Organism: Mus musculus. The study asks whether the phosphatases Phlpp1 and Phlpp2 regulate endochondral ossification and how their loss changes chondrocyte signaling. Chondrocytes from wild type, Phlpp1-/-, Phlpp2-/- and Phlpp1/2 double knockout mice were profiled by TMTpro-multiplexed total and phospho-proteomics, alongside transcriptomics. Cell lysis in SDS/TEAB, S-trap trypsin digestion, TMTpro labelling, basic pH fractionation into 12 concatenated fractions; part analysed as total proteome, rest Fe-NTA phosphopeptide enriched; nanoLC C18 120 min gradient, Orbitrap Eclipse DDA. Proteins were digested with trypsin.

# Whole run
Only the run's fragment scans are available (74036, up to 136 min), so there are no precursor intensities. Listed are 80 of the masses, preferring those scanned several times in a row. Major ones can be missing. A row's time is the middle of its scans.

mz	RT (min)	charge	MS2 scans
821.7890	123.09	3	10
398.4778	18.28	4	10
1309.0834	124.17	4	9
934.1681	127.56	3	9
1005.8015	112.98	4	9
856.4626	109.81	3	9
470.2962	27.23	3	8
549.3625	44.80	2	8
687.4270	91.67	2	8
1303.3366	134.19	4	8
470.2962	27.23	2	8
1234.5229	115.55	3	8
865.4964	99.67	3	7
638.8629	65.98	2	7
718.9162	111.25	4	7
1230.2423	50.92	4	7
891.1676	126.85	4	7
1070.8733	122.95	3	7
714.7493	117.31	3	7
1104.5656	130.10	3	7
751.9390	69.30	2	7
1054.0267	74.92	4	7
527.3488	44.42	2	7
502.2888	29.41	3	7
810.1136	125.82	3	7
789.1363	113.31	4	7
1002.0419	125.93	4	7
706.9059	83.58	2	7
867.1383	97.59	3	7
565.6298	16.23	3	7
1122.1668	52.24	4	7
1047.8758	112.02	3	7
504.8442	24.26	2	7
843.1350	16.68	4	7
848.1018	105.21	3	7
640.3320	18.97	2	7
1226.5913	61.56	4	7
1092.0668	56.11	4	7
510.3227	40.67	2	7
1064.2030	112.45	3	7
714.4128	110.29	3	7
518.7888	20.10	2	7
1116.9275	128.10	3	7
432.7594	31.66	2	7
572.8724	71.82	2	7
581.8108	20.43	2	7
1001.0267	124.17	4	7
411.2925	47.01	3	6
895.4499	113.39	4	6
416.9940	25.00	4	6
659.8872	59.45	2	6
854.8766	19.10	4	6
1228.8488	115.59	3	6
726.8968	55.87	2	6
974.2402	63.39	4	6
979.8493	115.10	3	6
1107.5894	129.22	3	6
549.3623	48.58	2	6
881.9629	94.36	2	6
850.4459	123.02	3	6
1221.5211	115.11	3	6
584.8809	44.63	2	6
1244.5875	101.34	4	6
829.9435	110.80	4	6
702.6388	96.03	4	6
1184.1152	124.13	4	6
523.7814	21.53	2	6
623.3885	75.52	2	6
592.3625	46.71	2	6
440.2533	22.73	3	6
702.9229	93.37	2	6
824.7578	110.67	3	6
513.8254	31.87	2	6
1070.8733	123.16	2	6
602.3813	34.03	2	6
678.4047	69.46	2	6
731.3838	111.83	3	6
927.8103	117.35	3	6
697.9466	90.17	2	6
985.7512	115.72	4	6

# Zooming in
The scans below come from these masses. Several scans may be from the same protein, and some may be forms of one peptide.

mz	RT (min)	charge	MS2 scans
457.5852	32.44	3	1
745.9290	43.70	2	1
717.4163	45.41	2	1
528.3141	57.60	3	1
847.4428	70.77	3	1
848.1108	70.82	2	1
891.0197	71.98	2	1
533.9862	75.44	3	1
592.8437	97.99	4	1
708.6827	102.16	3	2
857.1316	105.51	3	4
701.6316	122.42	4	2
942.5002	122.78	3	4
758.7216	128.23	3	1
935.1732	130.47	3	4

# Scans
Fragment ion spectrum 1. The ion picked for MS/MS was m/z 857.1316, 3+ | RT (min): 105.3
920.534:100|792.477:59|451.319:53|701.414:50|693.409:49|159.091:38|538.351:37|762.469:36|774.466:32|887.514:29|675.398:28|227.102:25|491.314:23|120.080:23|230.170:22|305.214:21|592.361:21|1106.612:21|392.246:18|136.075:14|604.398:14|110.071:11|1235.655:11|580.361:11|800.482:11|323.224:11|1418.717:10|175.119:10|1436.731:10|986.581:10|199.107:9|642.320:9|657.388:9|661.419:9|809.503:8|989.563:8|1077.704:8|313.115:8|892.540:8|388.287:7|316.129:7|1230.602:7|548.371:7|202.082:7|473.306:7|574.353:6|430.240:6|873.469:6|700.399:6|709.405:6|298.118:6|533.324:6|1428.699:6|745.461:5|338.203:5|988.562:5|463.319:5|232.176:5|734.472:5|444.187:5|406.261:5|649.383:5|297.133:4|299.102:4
Matched peaks: 451.32 (y(1) +K[+304.2071]), 538.35 (y(2) +S), 701.41 (y(3) +Y), 800.48 (y(4) +V), 887.51 (y(5) +S), 986.58 (y(6) +V), 392.25 (b(1) +[+304.2071]-S), 491.31 (b(2) +V), 592.36 (b(3) +T), 693.41 (b(4) +T), 792.48 (b(5) +V), 920.53 (b(6) +Q), 1106.61 (b(7) +W), 1235.66 (b(8) +E), 1436.73 (b(10) +NS), 473.31 (b(2)-H2O), 574.35 (b(3)-H2O), 675.40 (b(4)-H2O), 774.47 (b(5)-H2O), 1418.72 (b(10)-H2O), 463.32 (a(2)), 892.54 (a(6)), 202.08 (internal NS), 298.12 (internal WE-H2O), 316.13 (internal WE), 444.19 (internal QWE), 120.08 (F immonium), 136.08 (Y immonium), 159.09 (W immonium), 305.21 (whole tag)
Likeliest peptide: [+304.2071]-SVTTVQWENSFVSVYSK[+304.2071] (high)
From: Pre-mRNA-processing-splicing factor 8 (Prpf8, Q99PV0)
Probable second peptide in the scan: [+304.2071]-SVIGTPEFMAPEMYEEK[+304.2071]/3 at m/z 856.11, with 580.36 (y(2)), 604.40 (b(3)), 661.42 (b(4)), 709.41 (y(3)), 762.47 (b(5)), 988.56 (b(7))

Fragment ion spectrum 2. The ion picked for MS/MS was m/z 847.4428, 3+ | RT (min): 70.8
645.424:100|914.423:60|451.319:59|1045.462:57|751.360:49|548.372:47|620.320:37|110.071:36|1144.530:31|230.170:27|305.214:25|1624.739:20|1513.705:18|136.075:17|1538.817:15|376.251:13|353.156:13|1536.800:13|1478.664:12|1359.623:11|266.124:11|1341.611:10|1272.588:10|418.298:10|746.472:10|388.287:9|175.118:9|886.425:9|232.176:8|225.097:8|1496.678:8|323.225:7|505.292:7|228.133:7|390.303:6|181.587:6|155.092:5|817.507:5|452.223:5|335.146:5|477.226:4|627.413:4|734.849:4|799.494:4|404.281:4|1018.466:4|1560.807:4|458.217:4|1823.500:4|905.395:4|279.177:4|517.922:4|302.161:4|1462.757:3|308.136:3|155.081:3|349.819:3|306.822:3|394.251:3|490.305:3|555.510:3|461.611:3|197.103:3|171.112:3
Matched peaks: 451.32 (y(1) +K[+304.2071]), 548.37 (y(2) +P), 645.42 (y(3) +P), 746.47 (y(4) +T), 817.51 (y(5) +A), 376.25 (b(1) +[+304.2071]-A), 505.29 (b(2) +E), 620.32 (b(3) +D), 751.36 (b(4) +M), 914.42 (b(5) +Y), 1045.46 (b(6) +M), 1144.53 (b(7) +V), 1272.59 (b(8) +Q), 1359.62 (b(9) +S), 1496.68 (b(10) +H), 1624.74 (b(11) +Q), 627.41 (y(3)-H2O), 799.49 (y(5)-H2O), 1341.61 (b(9)-H2O), 1478.66 (b(10)-H2O), 886.43 (a(5)), 171.11 (internal VA), 197.10 (internal SH-CO), 225.10 (internal SH), 228.13 (internal VQ), 266.12 (internal HQ), 335.15 (internal QSH-H2O), 353.16 (internal QSH), 452.22 (internal VQSH), 110.07 (H immonium), 136.08 (Y immonium), 305.21 (whole tag)
Likeliest peptide: [+304.2071]-AEDMYMVQSHQVATPPK[+304.2071] (high)
From: G-protein coupled receptor family C group 5 member C (Gprc5c, Q8K3J9)

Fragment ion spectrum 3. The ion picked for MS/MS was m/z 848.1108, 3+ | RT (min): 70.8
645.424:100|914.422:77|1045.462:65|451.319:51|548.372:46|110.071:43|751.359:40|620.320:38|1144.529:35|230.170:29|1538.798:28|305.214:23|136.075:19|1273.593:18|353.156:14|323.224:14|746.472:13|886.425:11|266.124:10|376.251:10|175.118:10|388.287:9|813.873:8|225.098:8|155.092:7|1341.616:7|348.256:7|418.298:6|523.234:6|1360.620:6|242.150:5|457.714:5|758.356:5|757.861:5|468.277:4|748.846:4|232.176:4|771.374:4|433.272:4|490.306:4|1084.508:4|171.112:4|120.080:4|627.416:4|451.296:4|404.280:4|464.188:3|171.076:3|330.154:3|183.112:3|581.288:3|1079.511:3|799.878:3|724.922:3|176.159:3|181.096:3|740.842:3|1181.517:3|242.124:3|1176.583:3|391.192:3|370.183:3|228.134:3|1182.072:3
Matched peaks: 451.32 (y(1) +K[+304.2071]), 548.37 (y(2) +P), 645.42 (y(3) +P), 746.47 (y(4) +T), 376.25 (b(1) +[+304.2071]-A), 620.32 (b(3) +ED), 751.36 (b(4) +M), 914.42 (b(5) +Y), 1045.46 (b(6) +M), 1144.53 (b(7) +V), 748.85 (b(10)^2+ +QSH), 627.42 (y(3)-H2O), 1341.62 (b(9)-H2O), 348.26 (a(1)), 886.43 (a(5)), 171.11 (internal VA), 225.10 (internal SH), 228.13 (internal VQ), 266.12 (internal HQ), 353.16 (internal QSH), 110.07 (H immonium), 136.08 (Y immonium), 305.21 (whole tag)
Likeliest peptide: [+304.2071]-AEDMYMVQSHQVATPPK[+304.2071] as its M+2 isotope (high)
From: G-protein coupled receptor family C group 5 member C (Gprc5c, Q8K3J9)

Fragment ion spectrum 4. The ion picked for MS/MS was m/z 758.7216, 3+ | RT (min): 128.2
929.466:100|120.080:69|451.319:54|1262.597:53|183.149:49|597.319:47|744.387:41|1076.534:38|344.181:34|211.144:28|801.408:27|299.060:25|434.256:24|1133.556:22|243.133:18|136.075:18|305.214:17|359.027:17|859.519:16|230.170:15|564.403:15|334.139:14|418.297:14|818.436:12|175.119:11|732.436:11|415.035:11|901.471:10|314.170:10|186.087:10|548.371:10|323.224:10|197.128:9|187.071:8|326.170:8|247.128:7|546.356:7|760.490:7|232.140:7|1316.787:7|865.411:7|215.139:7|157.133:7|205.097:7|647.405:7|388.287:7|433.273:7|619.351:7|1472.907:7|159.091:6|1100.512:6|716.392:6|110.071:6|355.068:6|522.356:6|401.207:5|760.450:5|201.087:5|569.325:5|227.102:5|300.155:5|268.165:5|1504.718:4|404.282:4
Matched peaks: 247.13 (y(2) +ID), 344.18 (y(3) +P), 434.26 (b(1) +[+304.2071]-E), 597.32 (b(2) +Y), 744.39 (b(3) +F), 801.41 (b(4) +G), 929.47 (b(5) +Q), 1076.53 (b(6) +F), 1133.56 (b(7) +G), 1262.60 (b(8) +E), 1504.72 (b(10) +IE), 326.17 (y(3)-H2O), 569.33 (a(2)), 716.39 (a(3)), 901.47 (a(5)), 183.15 (internal LP-CO), 186.09 (internal GQ), 187.07 (internal GE), 201.09 (internal EA), 205.10 (internal FG), 211.14 (internal LP), 215.14 (internal EI-CO), 243.13 (internal EI), 300.16 (internal GEI), 314.17 (internal IEA), 334.14 (internal FGE), 120.08 (F immonium), 136.08 (Y immonium), 305.21 (whole tag)
Likeliest peptide: [+304.2071]-EYFGQFGEIEAIELPID (high)
From: Heterogeneous nuclear ribonucleoprotein A/B (Hnrnpab, Q99020)

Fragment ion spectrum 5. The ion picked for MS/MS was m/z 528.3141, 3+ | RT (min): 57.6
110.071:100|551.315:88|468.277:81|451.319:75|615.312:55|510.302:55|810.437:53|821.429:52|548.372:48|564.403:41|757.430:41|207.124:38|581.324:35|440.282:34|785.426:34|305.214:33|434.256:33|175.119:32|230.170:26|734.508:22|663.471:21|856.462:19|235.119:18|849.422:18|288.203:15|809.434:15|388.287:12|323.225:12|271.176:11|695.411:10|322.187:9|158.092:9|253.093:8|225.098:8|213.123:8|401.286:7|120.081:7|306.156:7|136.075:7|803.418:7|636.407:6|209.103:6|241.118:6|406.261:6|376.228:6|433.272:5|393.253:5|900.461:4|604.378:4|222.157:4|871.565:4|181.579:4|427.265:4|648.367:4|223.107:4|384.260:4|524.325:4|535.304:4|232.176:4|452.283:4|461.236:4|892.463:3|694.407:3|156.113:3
Matched peaks: 451.32 (y(1) +K[+304.2071]), 564.40 (y(2) +L), 663.47 (y(3) +V), 734.51 (y(4) +A), 871.57 (y(5) +H), 468.28 (b(1) +[+304.2071]-Y), 615.31 (b(2) +M[+15.9949]), 849.42 (b(4) +PH), 551.32 (b(2)-CH4SO), 648.37 (b(3)-CH4SO), 785.43 (b(4)-CH4SO), 856.46 (b(5)-CH4SO), 440.28 (a(1)), 821.43 (a(4)), 306.16 (internal PHA), 110.07 (H immonium), 136.08 (Y immonium), 305.21 (whole tag)
Likeliest peptide: [+304.2071]-YM[+15.9949]PHAVLK[+304.2071] (high)
From: Pre-mRNA-processing-splicing factor 8 (Prpf8, Q99PV0)

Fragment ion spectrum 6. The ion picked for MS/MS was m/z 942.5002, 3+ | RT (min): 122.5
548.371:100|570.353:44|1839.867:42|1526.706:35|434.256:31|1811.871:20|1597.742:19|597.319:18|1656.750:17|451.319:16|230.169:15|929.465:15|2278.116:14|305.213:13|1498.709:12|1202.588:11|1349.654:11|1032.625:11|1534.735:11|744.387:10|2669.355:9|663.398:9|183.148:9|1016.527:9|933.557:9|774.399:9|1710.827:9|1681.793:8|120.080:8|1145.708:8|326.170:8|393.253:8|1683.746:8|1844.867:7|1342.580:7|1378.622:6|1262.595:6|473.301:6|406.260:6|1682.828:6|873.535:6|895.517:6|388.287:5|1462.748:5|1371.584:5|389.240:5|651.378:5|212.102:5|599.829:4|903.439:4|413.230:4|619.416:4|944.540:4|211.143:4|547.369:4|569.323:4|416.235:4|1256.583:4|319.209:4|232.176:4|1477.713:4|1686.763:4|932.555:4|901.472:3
Relative to scan 4, this peptide measures about 551.34 Da heavier. Shared peaks include scan 4's b(1), b(2), b(3), b(5) and b(8).
Matched peaks: 451.32 (y(1) +K[+304.2071]), 548.37 (y(2) +P), 663.40 (y(3) +D), 873.54 (y(5) +PI), 434.26 (b(1) +[+304.2071]-E), 597.32 (b(2) +Y), 744.39 (b(3) +F), 929.47 (b(5) +GQ), 1262.60 (b(8) +FGE), 1526.71 (b(10) +IE[+21.9819]), 1597.74 (b(11) +A), 1710.83 (b(12) +I), 1839.87 (b(13) +E), 2278.12 (b(17)), 406.26 (a(1)), 569.32 (a(2)), 901.47 (a(5)), 1498.71 (a(10)), 1682.83 (a(12)), 1811.87 (a(13)), 183.15 (internal LP-CO), 211.14 (internal LP), 326.17 (internal PID), 120.08 (F immonium), 305.21 (whole tag)
Likeliest peptide: [+304.2071]-EYFGQFGEIEAIELPIDPK[+304.2071] plus a sodium ion in place of a proton (+21.982 Da), site not determined (fairly high)
From: Heterogeneous nuclear ribonucleoprotein A/B (Hnrnpab, Q99020)

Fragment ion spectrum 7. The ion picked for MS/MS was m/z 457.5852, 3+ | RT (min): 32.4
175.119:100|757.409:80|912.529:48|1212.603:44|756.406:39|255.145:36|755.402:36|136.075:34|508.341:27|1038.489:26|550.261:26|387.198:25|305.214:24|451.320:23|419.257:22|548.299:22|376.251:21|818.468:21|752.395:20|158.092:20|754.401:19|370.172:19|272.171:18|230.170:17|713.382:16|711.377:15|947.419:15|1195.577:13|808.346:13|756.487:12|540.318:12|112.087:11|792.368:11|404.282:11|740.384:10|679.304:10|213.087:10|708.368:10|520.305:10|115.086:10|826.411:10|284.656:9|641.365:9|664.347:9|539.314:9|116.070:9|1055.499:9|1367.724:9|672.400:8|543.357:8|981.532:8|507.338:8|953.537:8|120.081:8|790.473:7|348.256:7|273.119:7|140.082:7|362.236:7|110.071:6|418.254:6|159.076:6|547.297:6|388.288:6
Matched peaks: 451.32 (y(1) +K[+304.2071]), 508.34 (y(2) +G), 419.26 (b(1) +[+304.2071]-N), 548.30 (b(2) +E), 792.37 (b(4) +ED), 520.31 (a(2)), 305.21 (whole tag)
Likeliest peptide: [+304.2071]-NEEDAGK[+304.2071] (fairly high)
From: Heterogeneous nuclear ribonucleoprotein A/B (Hnrnpab, Q99020)

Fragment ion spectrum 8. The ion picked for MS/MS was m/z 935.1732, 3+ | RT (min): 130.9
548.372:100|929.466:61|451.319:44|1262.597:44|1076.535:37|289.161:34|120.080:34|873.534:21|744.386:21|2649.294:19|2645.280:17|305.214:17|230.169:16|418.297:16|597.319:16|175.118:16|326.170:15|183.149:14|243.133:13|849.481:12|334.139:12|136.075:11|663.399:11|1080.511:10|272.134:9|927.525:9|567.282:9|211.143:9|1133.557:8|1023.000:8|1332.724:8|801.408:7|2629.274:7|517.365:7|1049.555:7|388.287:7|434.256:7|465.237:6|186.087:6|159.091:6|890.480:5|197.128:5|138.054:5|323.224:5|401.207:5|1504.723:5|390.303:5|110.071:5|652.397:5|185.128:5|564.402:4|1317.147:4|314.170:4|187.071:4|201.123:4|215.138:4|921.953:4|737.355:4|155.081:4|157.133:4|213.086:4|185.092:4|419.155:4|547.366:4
Against scan 6, this peptide measures about 21.98 Da lighter. Recurring here: that scan's b(2), b(3), b(5), b(8), y(1), y(2), y(3) and y(5). Shifted by that mass: scan 6's b(10) to 1504.72.
Matched peaks: 451.32 (y(1) +K[+304.2071]), 548.37 (y(2) +P), 663.40 (y(3) +D), 873.53 (y(5) +PI), 434.26 (b(1) +[+304.2071]-E), 597.32 (b(2) +Y), 744.39 (b(3) +F), 801.41 (b(4) +G), 929.47 (b(5) +Q), 1076.54 (b(6) +F), 1133.56 (b(7) +G), 1262.60 (b(8) +E), 1504.72 (b(10) +IE), 157.13 (internal AI-CO), 183.15 (internal LP-CO), 185.09 (internal DP-CO), 185.13 (internal AI), 186.09 (internal GQ), 187.07 (internal GE), 211.14 (internal LP), 213.09 (internal DP), 215.14 (internal EI-CO), 243.13 (internal EI), 314.17 (internal IEA), 326.17 (internal PID), 334.14 (internal FGE), 120.08 (F immonium), 136.08 (Y immonium), 305.21 (whole tag)
Likeliest peptide: [+304.2071]-EYFGQFGEIEAIELPIDPK[+304.2071] (high)
From: Heterogeneous nuclear ribonucleoprotein A/B (Hnrnpab, Q99020)

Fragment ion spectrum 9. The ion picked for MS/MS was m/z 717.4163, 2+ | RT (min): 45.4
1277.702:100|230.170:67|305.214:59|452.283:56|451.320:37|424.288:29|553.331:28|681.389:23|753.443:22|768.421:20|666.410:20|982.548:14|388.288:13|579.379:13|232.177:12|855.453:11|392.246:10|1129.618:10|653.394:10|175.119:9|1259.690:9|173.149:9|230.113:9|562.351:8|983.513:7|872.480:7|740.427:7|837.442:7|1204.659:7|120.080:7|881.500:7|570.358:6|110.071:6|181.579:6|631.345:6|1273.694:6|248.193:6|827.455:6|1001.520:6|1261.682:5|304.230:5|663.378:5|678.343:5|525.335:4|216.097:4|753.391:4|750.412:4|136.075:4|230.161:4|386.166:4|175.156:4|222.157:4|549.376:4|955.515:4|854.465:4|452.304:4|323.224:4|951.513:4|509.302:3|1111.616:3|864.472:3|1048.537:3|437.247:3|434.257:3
Matched peaks: 451.32 (y(1) +K[+304.2071]), 579.38 (y(2) +Q), 666.41 (y(3) +S), 753.44 (y(4) +S), 881.50 (y(5) +Q), 982.55 (y(6) +T), 452.28 (b(1) +[+304.2071]-F), 553.33 (b(2) +T), 681.39 (b(3) +Q), 768.42 (b(4) +S), 855.45 (b(5) +S), 983.51 (b(6) +Q), 562.35 (y(2)-NH3), 864.47 (y(5)-NH3), 663.38 (b(3)-H2O), 750.41 (b(4)-H2O), 837.44 (b(5)-H2O), 424.29 (a(1)), 525.34 (a(2)), 653.39 (a(3)), 740.43 (a(4)), 827.46 (a(5)), 955.52 (a(6)), 216.10 (internal QS), 230.11 (internal TQ), 120.08 (F immonium), 305.21 (whole tag)
Likeliest peptide: [+304.2071]-FTQSSQK[+304.2071] (high)
From: Golgi-specific brefeldin A-resistance guanine nucleotide exchange factor 1 (Gbf1, Q6DFZ1)

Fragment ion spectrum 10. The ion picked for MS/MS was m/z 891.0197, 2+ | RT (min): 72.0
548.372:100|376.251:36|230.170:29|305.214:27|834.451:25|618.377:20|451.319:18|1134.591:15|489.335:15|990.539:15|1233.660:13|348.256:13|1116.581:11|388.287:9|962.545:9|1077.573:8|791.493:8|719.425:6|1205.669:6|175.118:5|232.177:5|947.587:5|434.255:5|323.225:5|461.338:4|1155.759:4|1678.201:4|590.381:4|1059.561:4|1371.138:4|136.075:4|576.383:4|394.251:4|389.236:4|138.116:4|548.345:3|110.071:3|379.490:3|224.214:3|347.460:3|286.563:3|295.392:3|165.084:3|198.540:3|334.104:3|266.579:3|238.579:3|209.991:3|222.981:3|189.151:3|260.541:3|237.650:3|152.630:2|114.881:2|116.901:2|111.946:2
Matched peaks: 451.32 (y(1) +K[+304.2071]), 548.37 (y(2) +P), 791.49 (y(5) +SGV), 947.59 (y(7) +GV), 376.25 (b(1) +[+304.2071]-A), 489.34 (b(2) +L), 618.38 (b(3) +E), 719.43 (b(4) +T), 834.45 (b(5) +D), 990.54 (b(7) +GV), 1077.57 (b(8) +S), 1134.59 (b(9) +G), 1233.66 (b(10) +V), 1059.56 (b(8)-H2O), 1116.58 (b(9)-H2O), 348.26 (a(1)), 461.34 (a(2)), 590.38 (a(3)), 962.55 (a(7)), 1205.67 (a(10)), 305.21 (whole tag)
Likeliest peptide: [+304.2071]-ALETDGVSGVPK[+304.2071] (high)
From: Polycomb protein Suz12 (Suz12, Q80U70)

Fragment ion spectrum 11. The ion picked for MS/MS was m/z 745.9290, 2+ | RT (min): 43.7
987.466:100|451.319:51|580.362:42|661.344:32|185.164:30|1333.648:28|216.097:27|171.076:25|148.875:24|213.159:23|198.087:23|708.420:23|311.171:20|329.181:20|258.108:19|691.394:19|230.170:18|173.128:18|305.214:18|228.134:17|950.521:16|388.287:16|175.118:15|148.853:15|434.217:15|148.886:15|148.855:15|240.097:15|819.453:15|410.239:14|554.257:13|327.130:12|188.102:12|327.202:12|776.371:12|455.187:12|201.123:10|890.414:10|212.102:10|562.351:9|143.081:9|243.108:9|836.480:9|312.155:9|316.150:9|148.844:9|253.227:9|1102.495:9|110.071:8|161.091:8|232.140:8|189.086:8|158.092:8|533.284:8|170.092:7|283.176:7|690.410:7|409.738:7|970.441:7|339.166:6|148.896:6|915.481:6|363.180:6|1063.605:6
Matched peaks: 451.32 (y(1) +K[+304.2071]), 580.36 (y(2) +E), 708.42 (y(3) +Q), 836.48 (y(4) +Q), 950.52 (y(5) +N), 1063.61 (y(6) +L), 213.16 (b(2) +VL), 327.20 (b(3) +N), 562.35 (y(2)-H2O), 690.41 (y(3)-H2O), 691.39 (y(3)-NH3), 819.45 (y(4)-NH3), 410.24 (b(4)-H2O), 185.16 (a(2)), 311.17 (internal LNT-H2O), 329.18 (internal LNT), 305.21 (whole tag)
Likeliest peptide: VLNTLNQQEK[+304.2071] (high)
From: Golgi-specific brefeldin A-resistance guanine nucleotide exchange factor 1 (Gbf1, Q6DFZ1)

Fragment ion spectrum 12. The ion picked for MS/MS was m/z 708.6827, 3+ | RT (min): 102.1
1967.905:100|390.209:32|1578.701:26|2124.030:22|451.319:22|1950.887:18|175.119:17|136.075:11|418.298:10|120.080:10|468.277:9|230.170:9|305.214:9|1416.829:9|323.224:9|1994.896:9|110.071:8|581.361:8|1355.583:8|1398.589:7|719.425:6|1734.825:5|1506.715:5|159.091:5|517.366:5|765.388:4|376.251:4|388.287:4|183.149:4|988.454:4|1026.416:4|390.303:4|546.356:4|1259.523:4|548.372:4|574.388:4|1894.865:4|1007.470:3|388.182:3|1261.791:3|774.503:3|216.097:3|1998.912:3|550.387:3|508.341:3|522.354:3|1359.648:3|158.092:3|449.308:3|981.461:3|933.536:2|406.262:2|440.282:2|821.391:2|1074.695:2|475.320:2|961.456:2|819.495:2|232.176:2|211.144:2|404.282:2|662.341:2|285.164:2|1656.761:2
Matched peaks: 175.12 (y(1) +R), 390.21 (y(3) +SQ), 765.39 (y(6) +FID), 981.46 (y(8) +SE), 1656.76 (y(13)), 468.28 (b(1) +[+304.2071]-Y), 581.36 (b(2) +I), 1359.65 (b(8)), 1506.72 (b(9) +F), 1734.83 (b(11) +ID), 158.09 (y(1)-NH3), 285.16 (y(2)-H2O), 1398.59 (y(11)-NH3), 440.28 (a(1)), 2124.03 (p), 120.08 (F immonium), 136.08 (Y immonium), 159.09 (W immonium), 305.21 (whole tag)
Likeliest peptide: [+304.2071]-YIQPWESEFIDSQR with a sodium ion in place of a proton (+21.982 Da); the site is not settled (fairly high)
From: Pre-mRNA-processing-splicing factor 8 (Prpf8, Q99PV0)

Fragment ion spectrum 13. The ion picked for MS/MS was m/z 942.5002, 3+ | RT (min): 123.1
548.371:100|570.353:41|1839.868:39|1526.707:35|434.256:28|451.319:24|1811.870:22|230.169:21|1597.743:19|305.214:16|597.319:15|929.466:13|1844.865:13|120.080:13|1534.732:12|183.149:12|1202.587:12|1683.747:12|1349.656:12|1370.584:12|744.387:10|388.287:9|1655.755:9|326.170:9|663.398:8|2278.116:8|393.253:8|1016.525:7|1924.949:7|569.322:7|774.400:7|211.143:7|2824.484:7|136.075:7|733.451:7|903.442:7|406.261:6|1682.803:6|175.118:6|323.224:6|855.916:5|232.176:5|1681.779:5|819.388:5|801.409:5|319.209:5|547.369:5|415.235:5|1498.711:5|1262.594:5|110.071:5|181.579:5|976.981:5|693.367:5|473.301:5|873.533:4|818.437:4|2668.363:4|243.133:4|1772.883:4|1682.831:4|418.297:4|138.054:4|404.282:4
Same precursor as scan 6. A modification may sit on another residue here, which would move the fragments between the two sites. Shared peaks include that scan's b(10), b(11), b(13), b(17), y(1), y(2), y(3) and y(5).
Matched peaks: 451.32 (y(1) +K[+304.2071]), 548.37 (y(2) +P), 663.40 (y(3) +D), 873.53 (y(5) +PI), 434.26 (b(1) +[+304.2071]-E), 597.32 (b(2) +Y), 744.39 (b(3) +F), 801.41 (b(4) +G), 929.47 (b(5) +Q), 1526.71 (b(10)), 1597.74 (b(11) +A), 1839.87 (b(13) +IE), 2278.12 (b(17)), 406.26 (a(1)), 569.32 (a(2)), 1498.71 (a(10)), 1811.87 (a(13)), 183.15 (internal LP-CO), 211.14 (internal LP), 243.13 (internal IE), 326.17 (internal PID), 120.08 (F immonium), 136.08 (Y immonium), 305.21 (whole tag)
Likeliest peptide: [+304.2071]-EYFGQFGEIEAIELPIDPK[+304.2071] + a sodium ion in place of a proton (+21.982 Da) (site open) (fairly high)
From: Heterogeneous nuclear ribonucleoprotein A/B (Hnrnpab, Q99020)

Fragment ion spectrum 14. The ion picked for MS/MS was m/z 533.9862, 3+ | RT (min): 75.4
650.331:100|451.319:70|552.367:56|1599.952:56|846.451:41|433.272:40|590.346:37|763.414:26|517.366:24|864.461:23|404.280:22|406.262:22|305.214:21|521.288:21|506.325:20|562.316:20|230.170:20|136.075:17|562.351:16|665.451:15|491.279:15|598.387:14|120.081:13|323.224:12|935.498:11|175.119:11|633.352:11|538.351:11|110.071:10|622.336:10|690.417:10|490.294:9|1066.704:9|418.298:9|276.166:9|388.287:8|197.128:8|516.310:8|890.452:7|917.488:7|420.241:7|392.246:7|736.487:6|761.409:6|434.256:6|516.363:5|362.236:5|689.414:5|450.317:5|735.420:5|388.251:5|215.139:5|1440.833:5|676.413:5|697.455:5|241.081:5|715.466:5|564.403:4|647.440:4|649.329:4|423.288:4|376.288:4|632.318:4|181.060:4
Matched peaks: 451.32 (y(1) +K[+304.2071]), 552.37 (y(2) +T), 665.45 (y(3) +L), 736.49 (y(4) +A), 392.25 (b(1) +[+304.2071]-S), 521.29 (b(2) +E), 650.33 (b(3) +E), 763.41 (b(4) +I), 864.46 (b(5) +T), 935.50 (b(6) +A), 647.44 (y(3)-H2O), 632.32 (b(3)-H2O), 846.45 (b(5)-H2O), 917.49 (b(6)-H2O), 622.34 (a(3)), 735.42 (a(4)), 1599.95 (p), 197.13 (internal IT-H2O), 215.14 (internal IT), 305.21 (whole tag)
Likeliest peptide: [+304.2071]-SEEITALTK[+304.2071] (high)
From: AMP deaminase 3 (Ampd3, O08739)

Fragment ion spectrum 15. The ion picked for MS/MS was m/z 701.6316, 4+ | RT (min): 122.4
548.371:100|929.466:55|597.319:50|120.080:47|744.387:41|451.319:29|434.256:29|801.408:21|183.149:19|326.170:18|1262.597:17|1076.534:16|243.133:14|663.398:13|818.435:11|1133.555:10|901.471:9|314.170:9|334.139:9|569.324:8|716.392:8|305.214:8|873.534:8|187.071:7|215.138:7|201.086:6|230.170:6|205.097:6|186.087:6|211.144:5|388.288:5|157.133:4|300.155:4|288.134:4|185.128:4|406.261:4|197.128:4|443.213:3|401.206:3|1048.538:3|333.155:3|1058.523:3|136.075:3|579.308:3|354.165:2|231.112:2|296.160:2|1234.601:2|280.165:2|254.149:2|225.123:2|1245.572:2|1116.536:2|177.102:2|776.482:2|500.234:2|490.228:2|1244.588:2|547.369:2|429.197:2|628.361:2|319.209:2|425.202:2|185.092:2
Same neutral mass as scan 8, in a different charge state, but 8 min earlier. The peaks in common include that scan's b(5), b(6), b(7), b(8), y(1), y(2), y(3) and y(5).
Matched peaks: 451.32 (y(1) +K[+304.2071]), 548.37 (y(2) +P), 663.40 (y(3) +D), 776.48 (y(4) +I), 873.53 (y(5) +P), 434.26 (b(1) +[+304.2071]-E), 597.32 (b(2) +Y), 744.39 (b(3) +F), 801.41 (b(4) +G), 929.47 (b(5) +Q), 1076.53 (b(6) +F), 1133.56 (b(7) +G), 1262.60 (b(8) +E), 579.31 (b(2)-H2O), 1058.52 (b(6)-H2O), 1116.54 (b(7)-NH3), 1244.59 (b(8)-H2O), 1245.57 (b(8)-NH3), 406.26 (a(1)), 569.32 (a(2)), 716.39 (a(3)), 901.47 (a(5)), 1048.54 (a(6)), 1234.60 (a(8)), 157.13 (internal AI-CO), 177.10 (internal FG-CO), 183.15 (internal LP-CO), 185.13 (internal AI), 186.09 (internal GQ), 187.07 (internal GE), 201.09 (internal EA), 205.10 (internal FG), 211.14 (internal LP), 215.14 (internal EI-CO), 225.12 (internal EI-H2O), 243.13 (internal EI), 296.16 (internal IEA-H2O), 300.16 (internal GEI), 314.17 (internal IEA), 326.17 (internal PID), 333.16 (internal FGQ), 334.14 (internal FGE), 429.20 (internal GEIE), 443.21 (internal EIEA), 120.08 (F immonium), 136.08 (Y immonium), 305.21 (whole tag)
Likeliest peptide: [+304.2071]-EYFGQFGEIEAIELPIDPK[+304.2071] (high)
From: Heterogeneous nuclear ribonucleoprotein A/B (Hnrnpab, Q99020)

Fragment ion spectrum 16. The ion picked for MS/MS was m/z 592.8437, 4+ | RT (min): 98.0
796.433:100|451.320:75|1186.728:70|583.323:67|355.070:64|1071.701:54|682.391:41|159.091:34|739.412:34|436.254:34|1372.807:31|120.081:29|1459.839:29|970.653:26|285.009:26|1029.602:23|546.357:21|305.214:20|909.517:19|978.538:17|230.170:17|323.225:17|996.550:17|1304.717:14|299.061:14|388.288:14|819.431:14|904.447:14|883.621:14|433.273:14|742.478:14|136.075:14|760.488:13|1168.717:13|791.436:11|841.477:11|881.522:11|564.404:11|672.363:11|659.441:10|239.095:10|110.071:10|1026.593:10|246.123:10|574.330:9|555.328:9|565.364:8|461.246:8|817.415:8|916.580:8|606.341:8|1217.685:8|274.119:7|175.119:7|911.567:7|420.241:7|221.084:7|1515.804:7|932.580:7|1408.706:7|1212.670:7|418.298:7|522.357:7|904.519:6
Matched peaks: 451.32 (y(1) +K[+304.2071]), 883.62 (y(2) +K[+304.2071]), 970.65 (y(3) +S), 1071.70 (y(4) +T), 1186.73 (y(5) +D), 1372.81 (y(6) +W), 1459.84 (y(7) +S), 436.25 (b(1) +[+304.2071]-M), 583.32 (b(2) +F), 682.39 (b(3) +V), 739.41 (b(4) +G), 796.43 (b(5) +G), 909.52 (b(6) +L), 996.55 (b(7) +S), 1168.72 (y(5)-H2O), 978.54 (b(7)-H2O), 555.33 (a(2)), 881.52 (a(6)), 246.12 (internal SW-CO), 274.12 (internal SW), 120.08 (F immonium), 159.09 (W immonium), 305.21 (whole tag)
Likeliest peptide: [+304.2071]-MFVGGLSWDTSK[+304.2071]K[+304.2071] (high)
From: Heterogeneous nuclear ribonucleoprotein A/B (Hnrnpab, Q99020)

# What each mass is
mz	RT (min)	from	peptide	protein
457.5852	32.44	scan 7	[+304.2071]-NEEDAGK[+304.2071]	Hnrnpab
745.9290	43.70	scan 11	VLNTLNQQEK[+304.2071]	Gbf1
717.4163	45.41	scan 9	[+304.2071]-FTQSSQK[+304.2071]	Gbf1
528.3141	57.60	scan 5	[+304.2071]-YM[+15.9949]PHAVLK[+304.2071]	Prpf8
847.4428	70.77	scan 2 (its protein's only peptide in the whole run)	[+304.2071]-AEDMYMVQSHQVATPPK[+304.2071]	Gprc5c (rests on one peptide)
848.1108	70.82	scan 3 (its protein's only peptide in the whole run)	[+304.2071]-AEDMYMVQSHQVATPPK[+304.2071] as its M+2 isotope	Gprc5c (rests on one peptide)
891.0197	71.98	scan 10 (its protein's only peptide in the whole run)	[+304.2071]-ALETDGVSGVPK[+304.2071]	Suz12 (rests on one peptide)
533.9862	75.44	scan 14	[+304.2071]-SEEITALTK[+304.2071]	Ampd3
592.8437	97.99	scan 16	[+304.2071]-MFVGGLSWDTSK[+304.2071]K[+304.2071]	Hnrnpab
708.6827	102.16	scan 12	[+304.2071]-YIQPWESEFIDSQR and a sodium ion in place of a proton (+21.982 Da), position not fixed by the fragments	Prpf8
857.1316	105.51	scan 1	[+304.2071]-SVTTVQWENSFVSVYSK[+304.2071]	Prpf8
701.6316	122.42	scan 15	[+304.2071]-EYFGQFGEIEAIELPIDPK[+304.2071]	Hnrnpab
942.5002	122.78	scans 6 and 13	[+304.2071]-EYFGQFGEIEAIELPIDPK[+304.2071], carrying a sodium ion in place of a proton (+21.982 Da) at an undetermined site	Hnrnpab
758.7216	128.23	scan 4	[+304.2071]-EYFGQFGEIEAIELPID	Hnrnpab
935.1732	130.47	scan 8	[+304.2071]-EYFGQFGEIEAIELPIDPK[+304.2071]	Hnrnpab

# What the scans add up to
- Scans 1, 5 and 12: 3 peptides of Pre-mRNA-processing-splicing factor 8 (Prpf8, Q99PV0). These scans cover residues 94-101, 1164-1180 and 1371-1384 of its 2335 residues.
- Scans 4, 6, 7, 8, 13, 15 and 16: 4 peptides of Heterogeneous nuclear ribonucleoprotein A/B (Hnrnpab, Q99020). These scans cover residues 70-89 and 177-195 of its 285 residues.
- Scans 9 and 11: 2 peptides of Golgi-specific brefeldin A-resistance guanine nucleotide exchange factor 1 (Gbf1, Q6DFZ1). These scans cover residues 385-391 and 596-605 of its 1861 residues.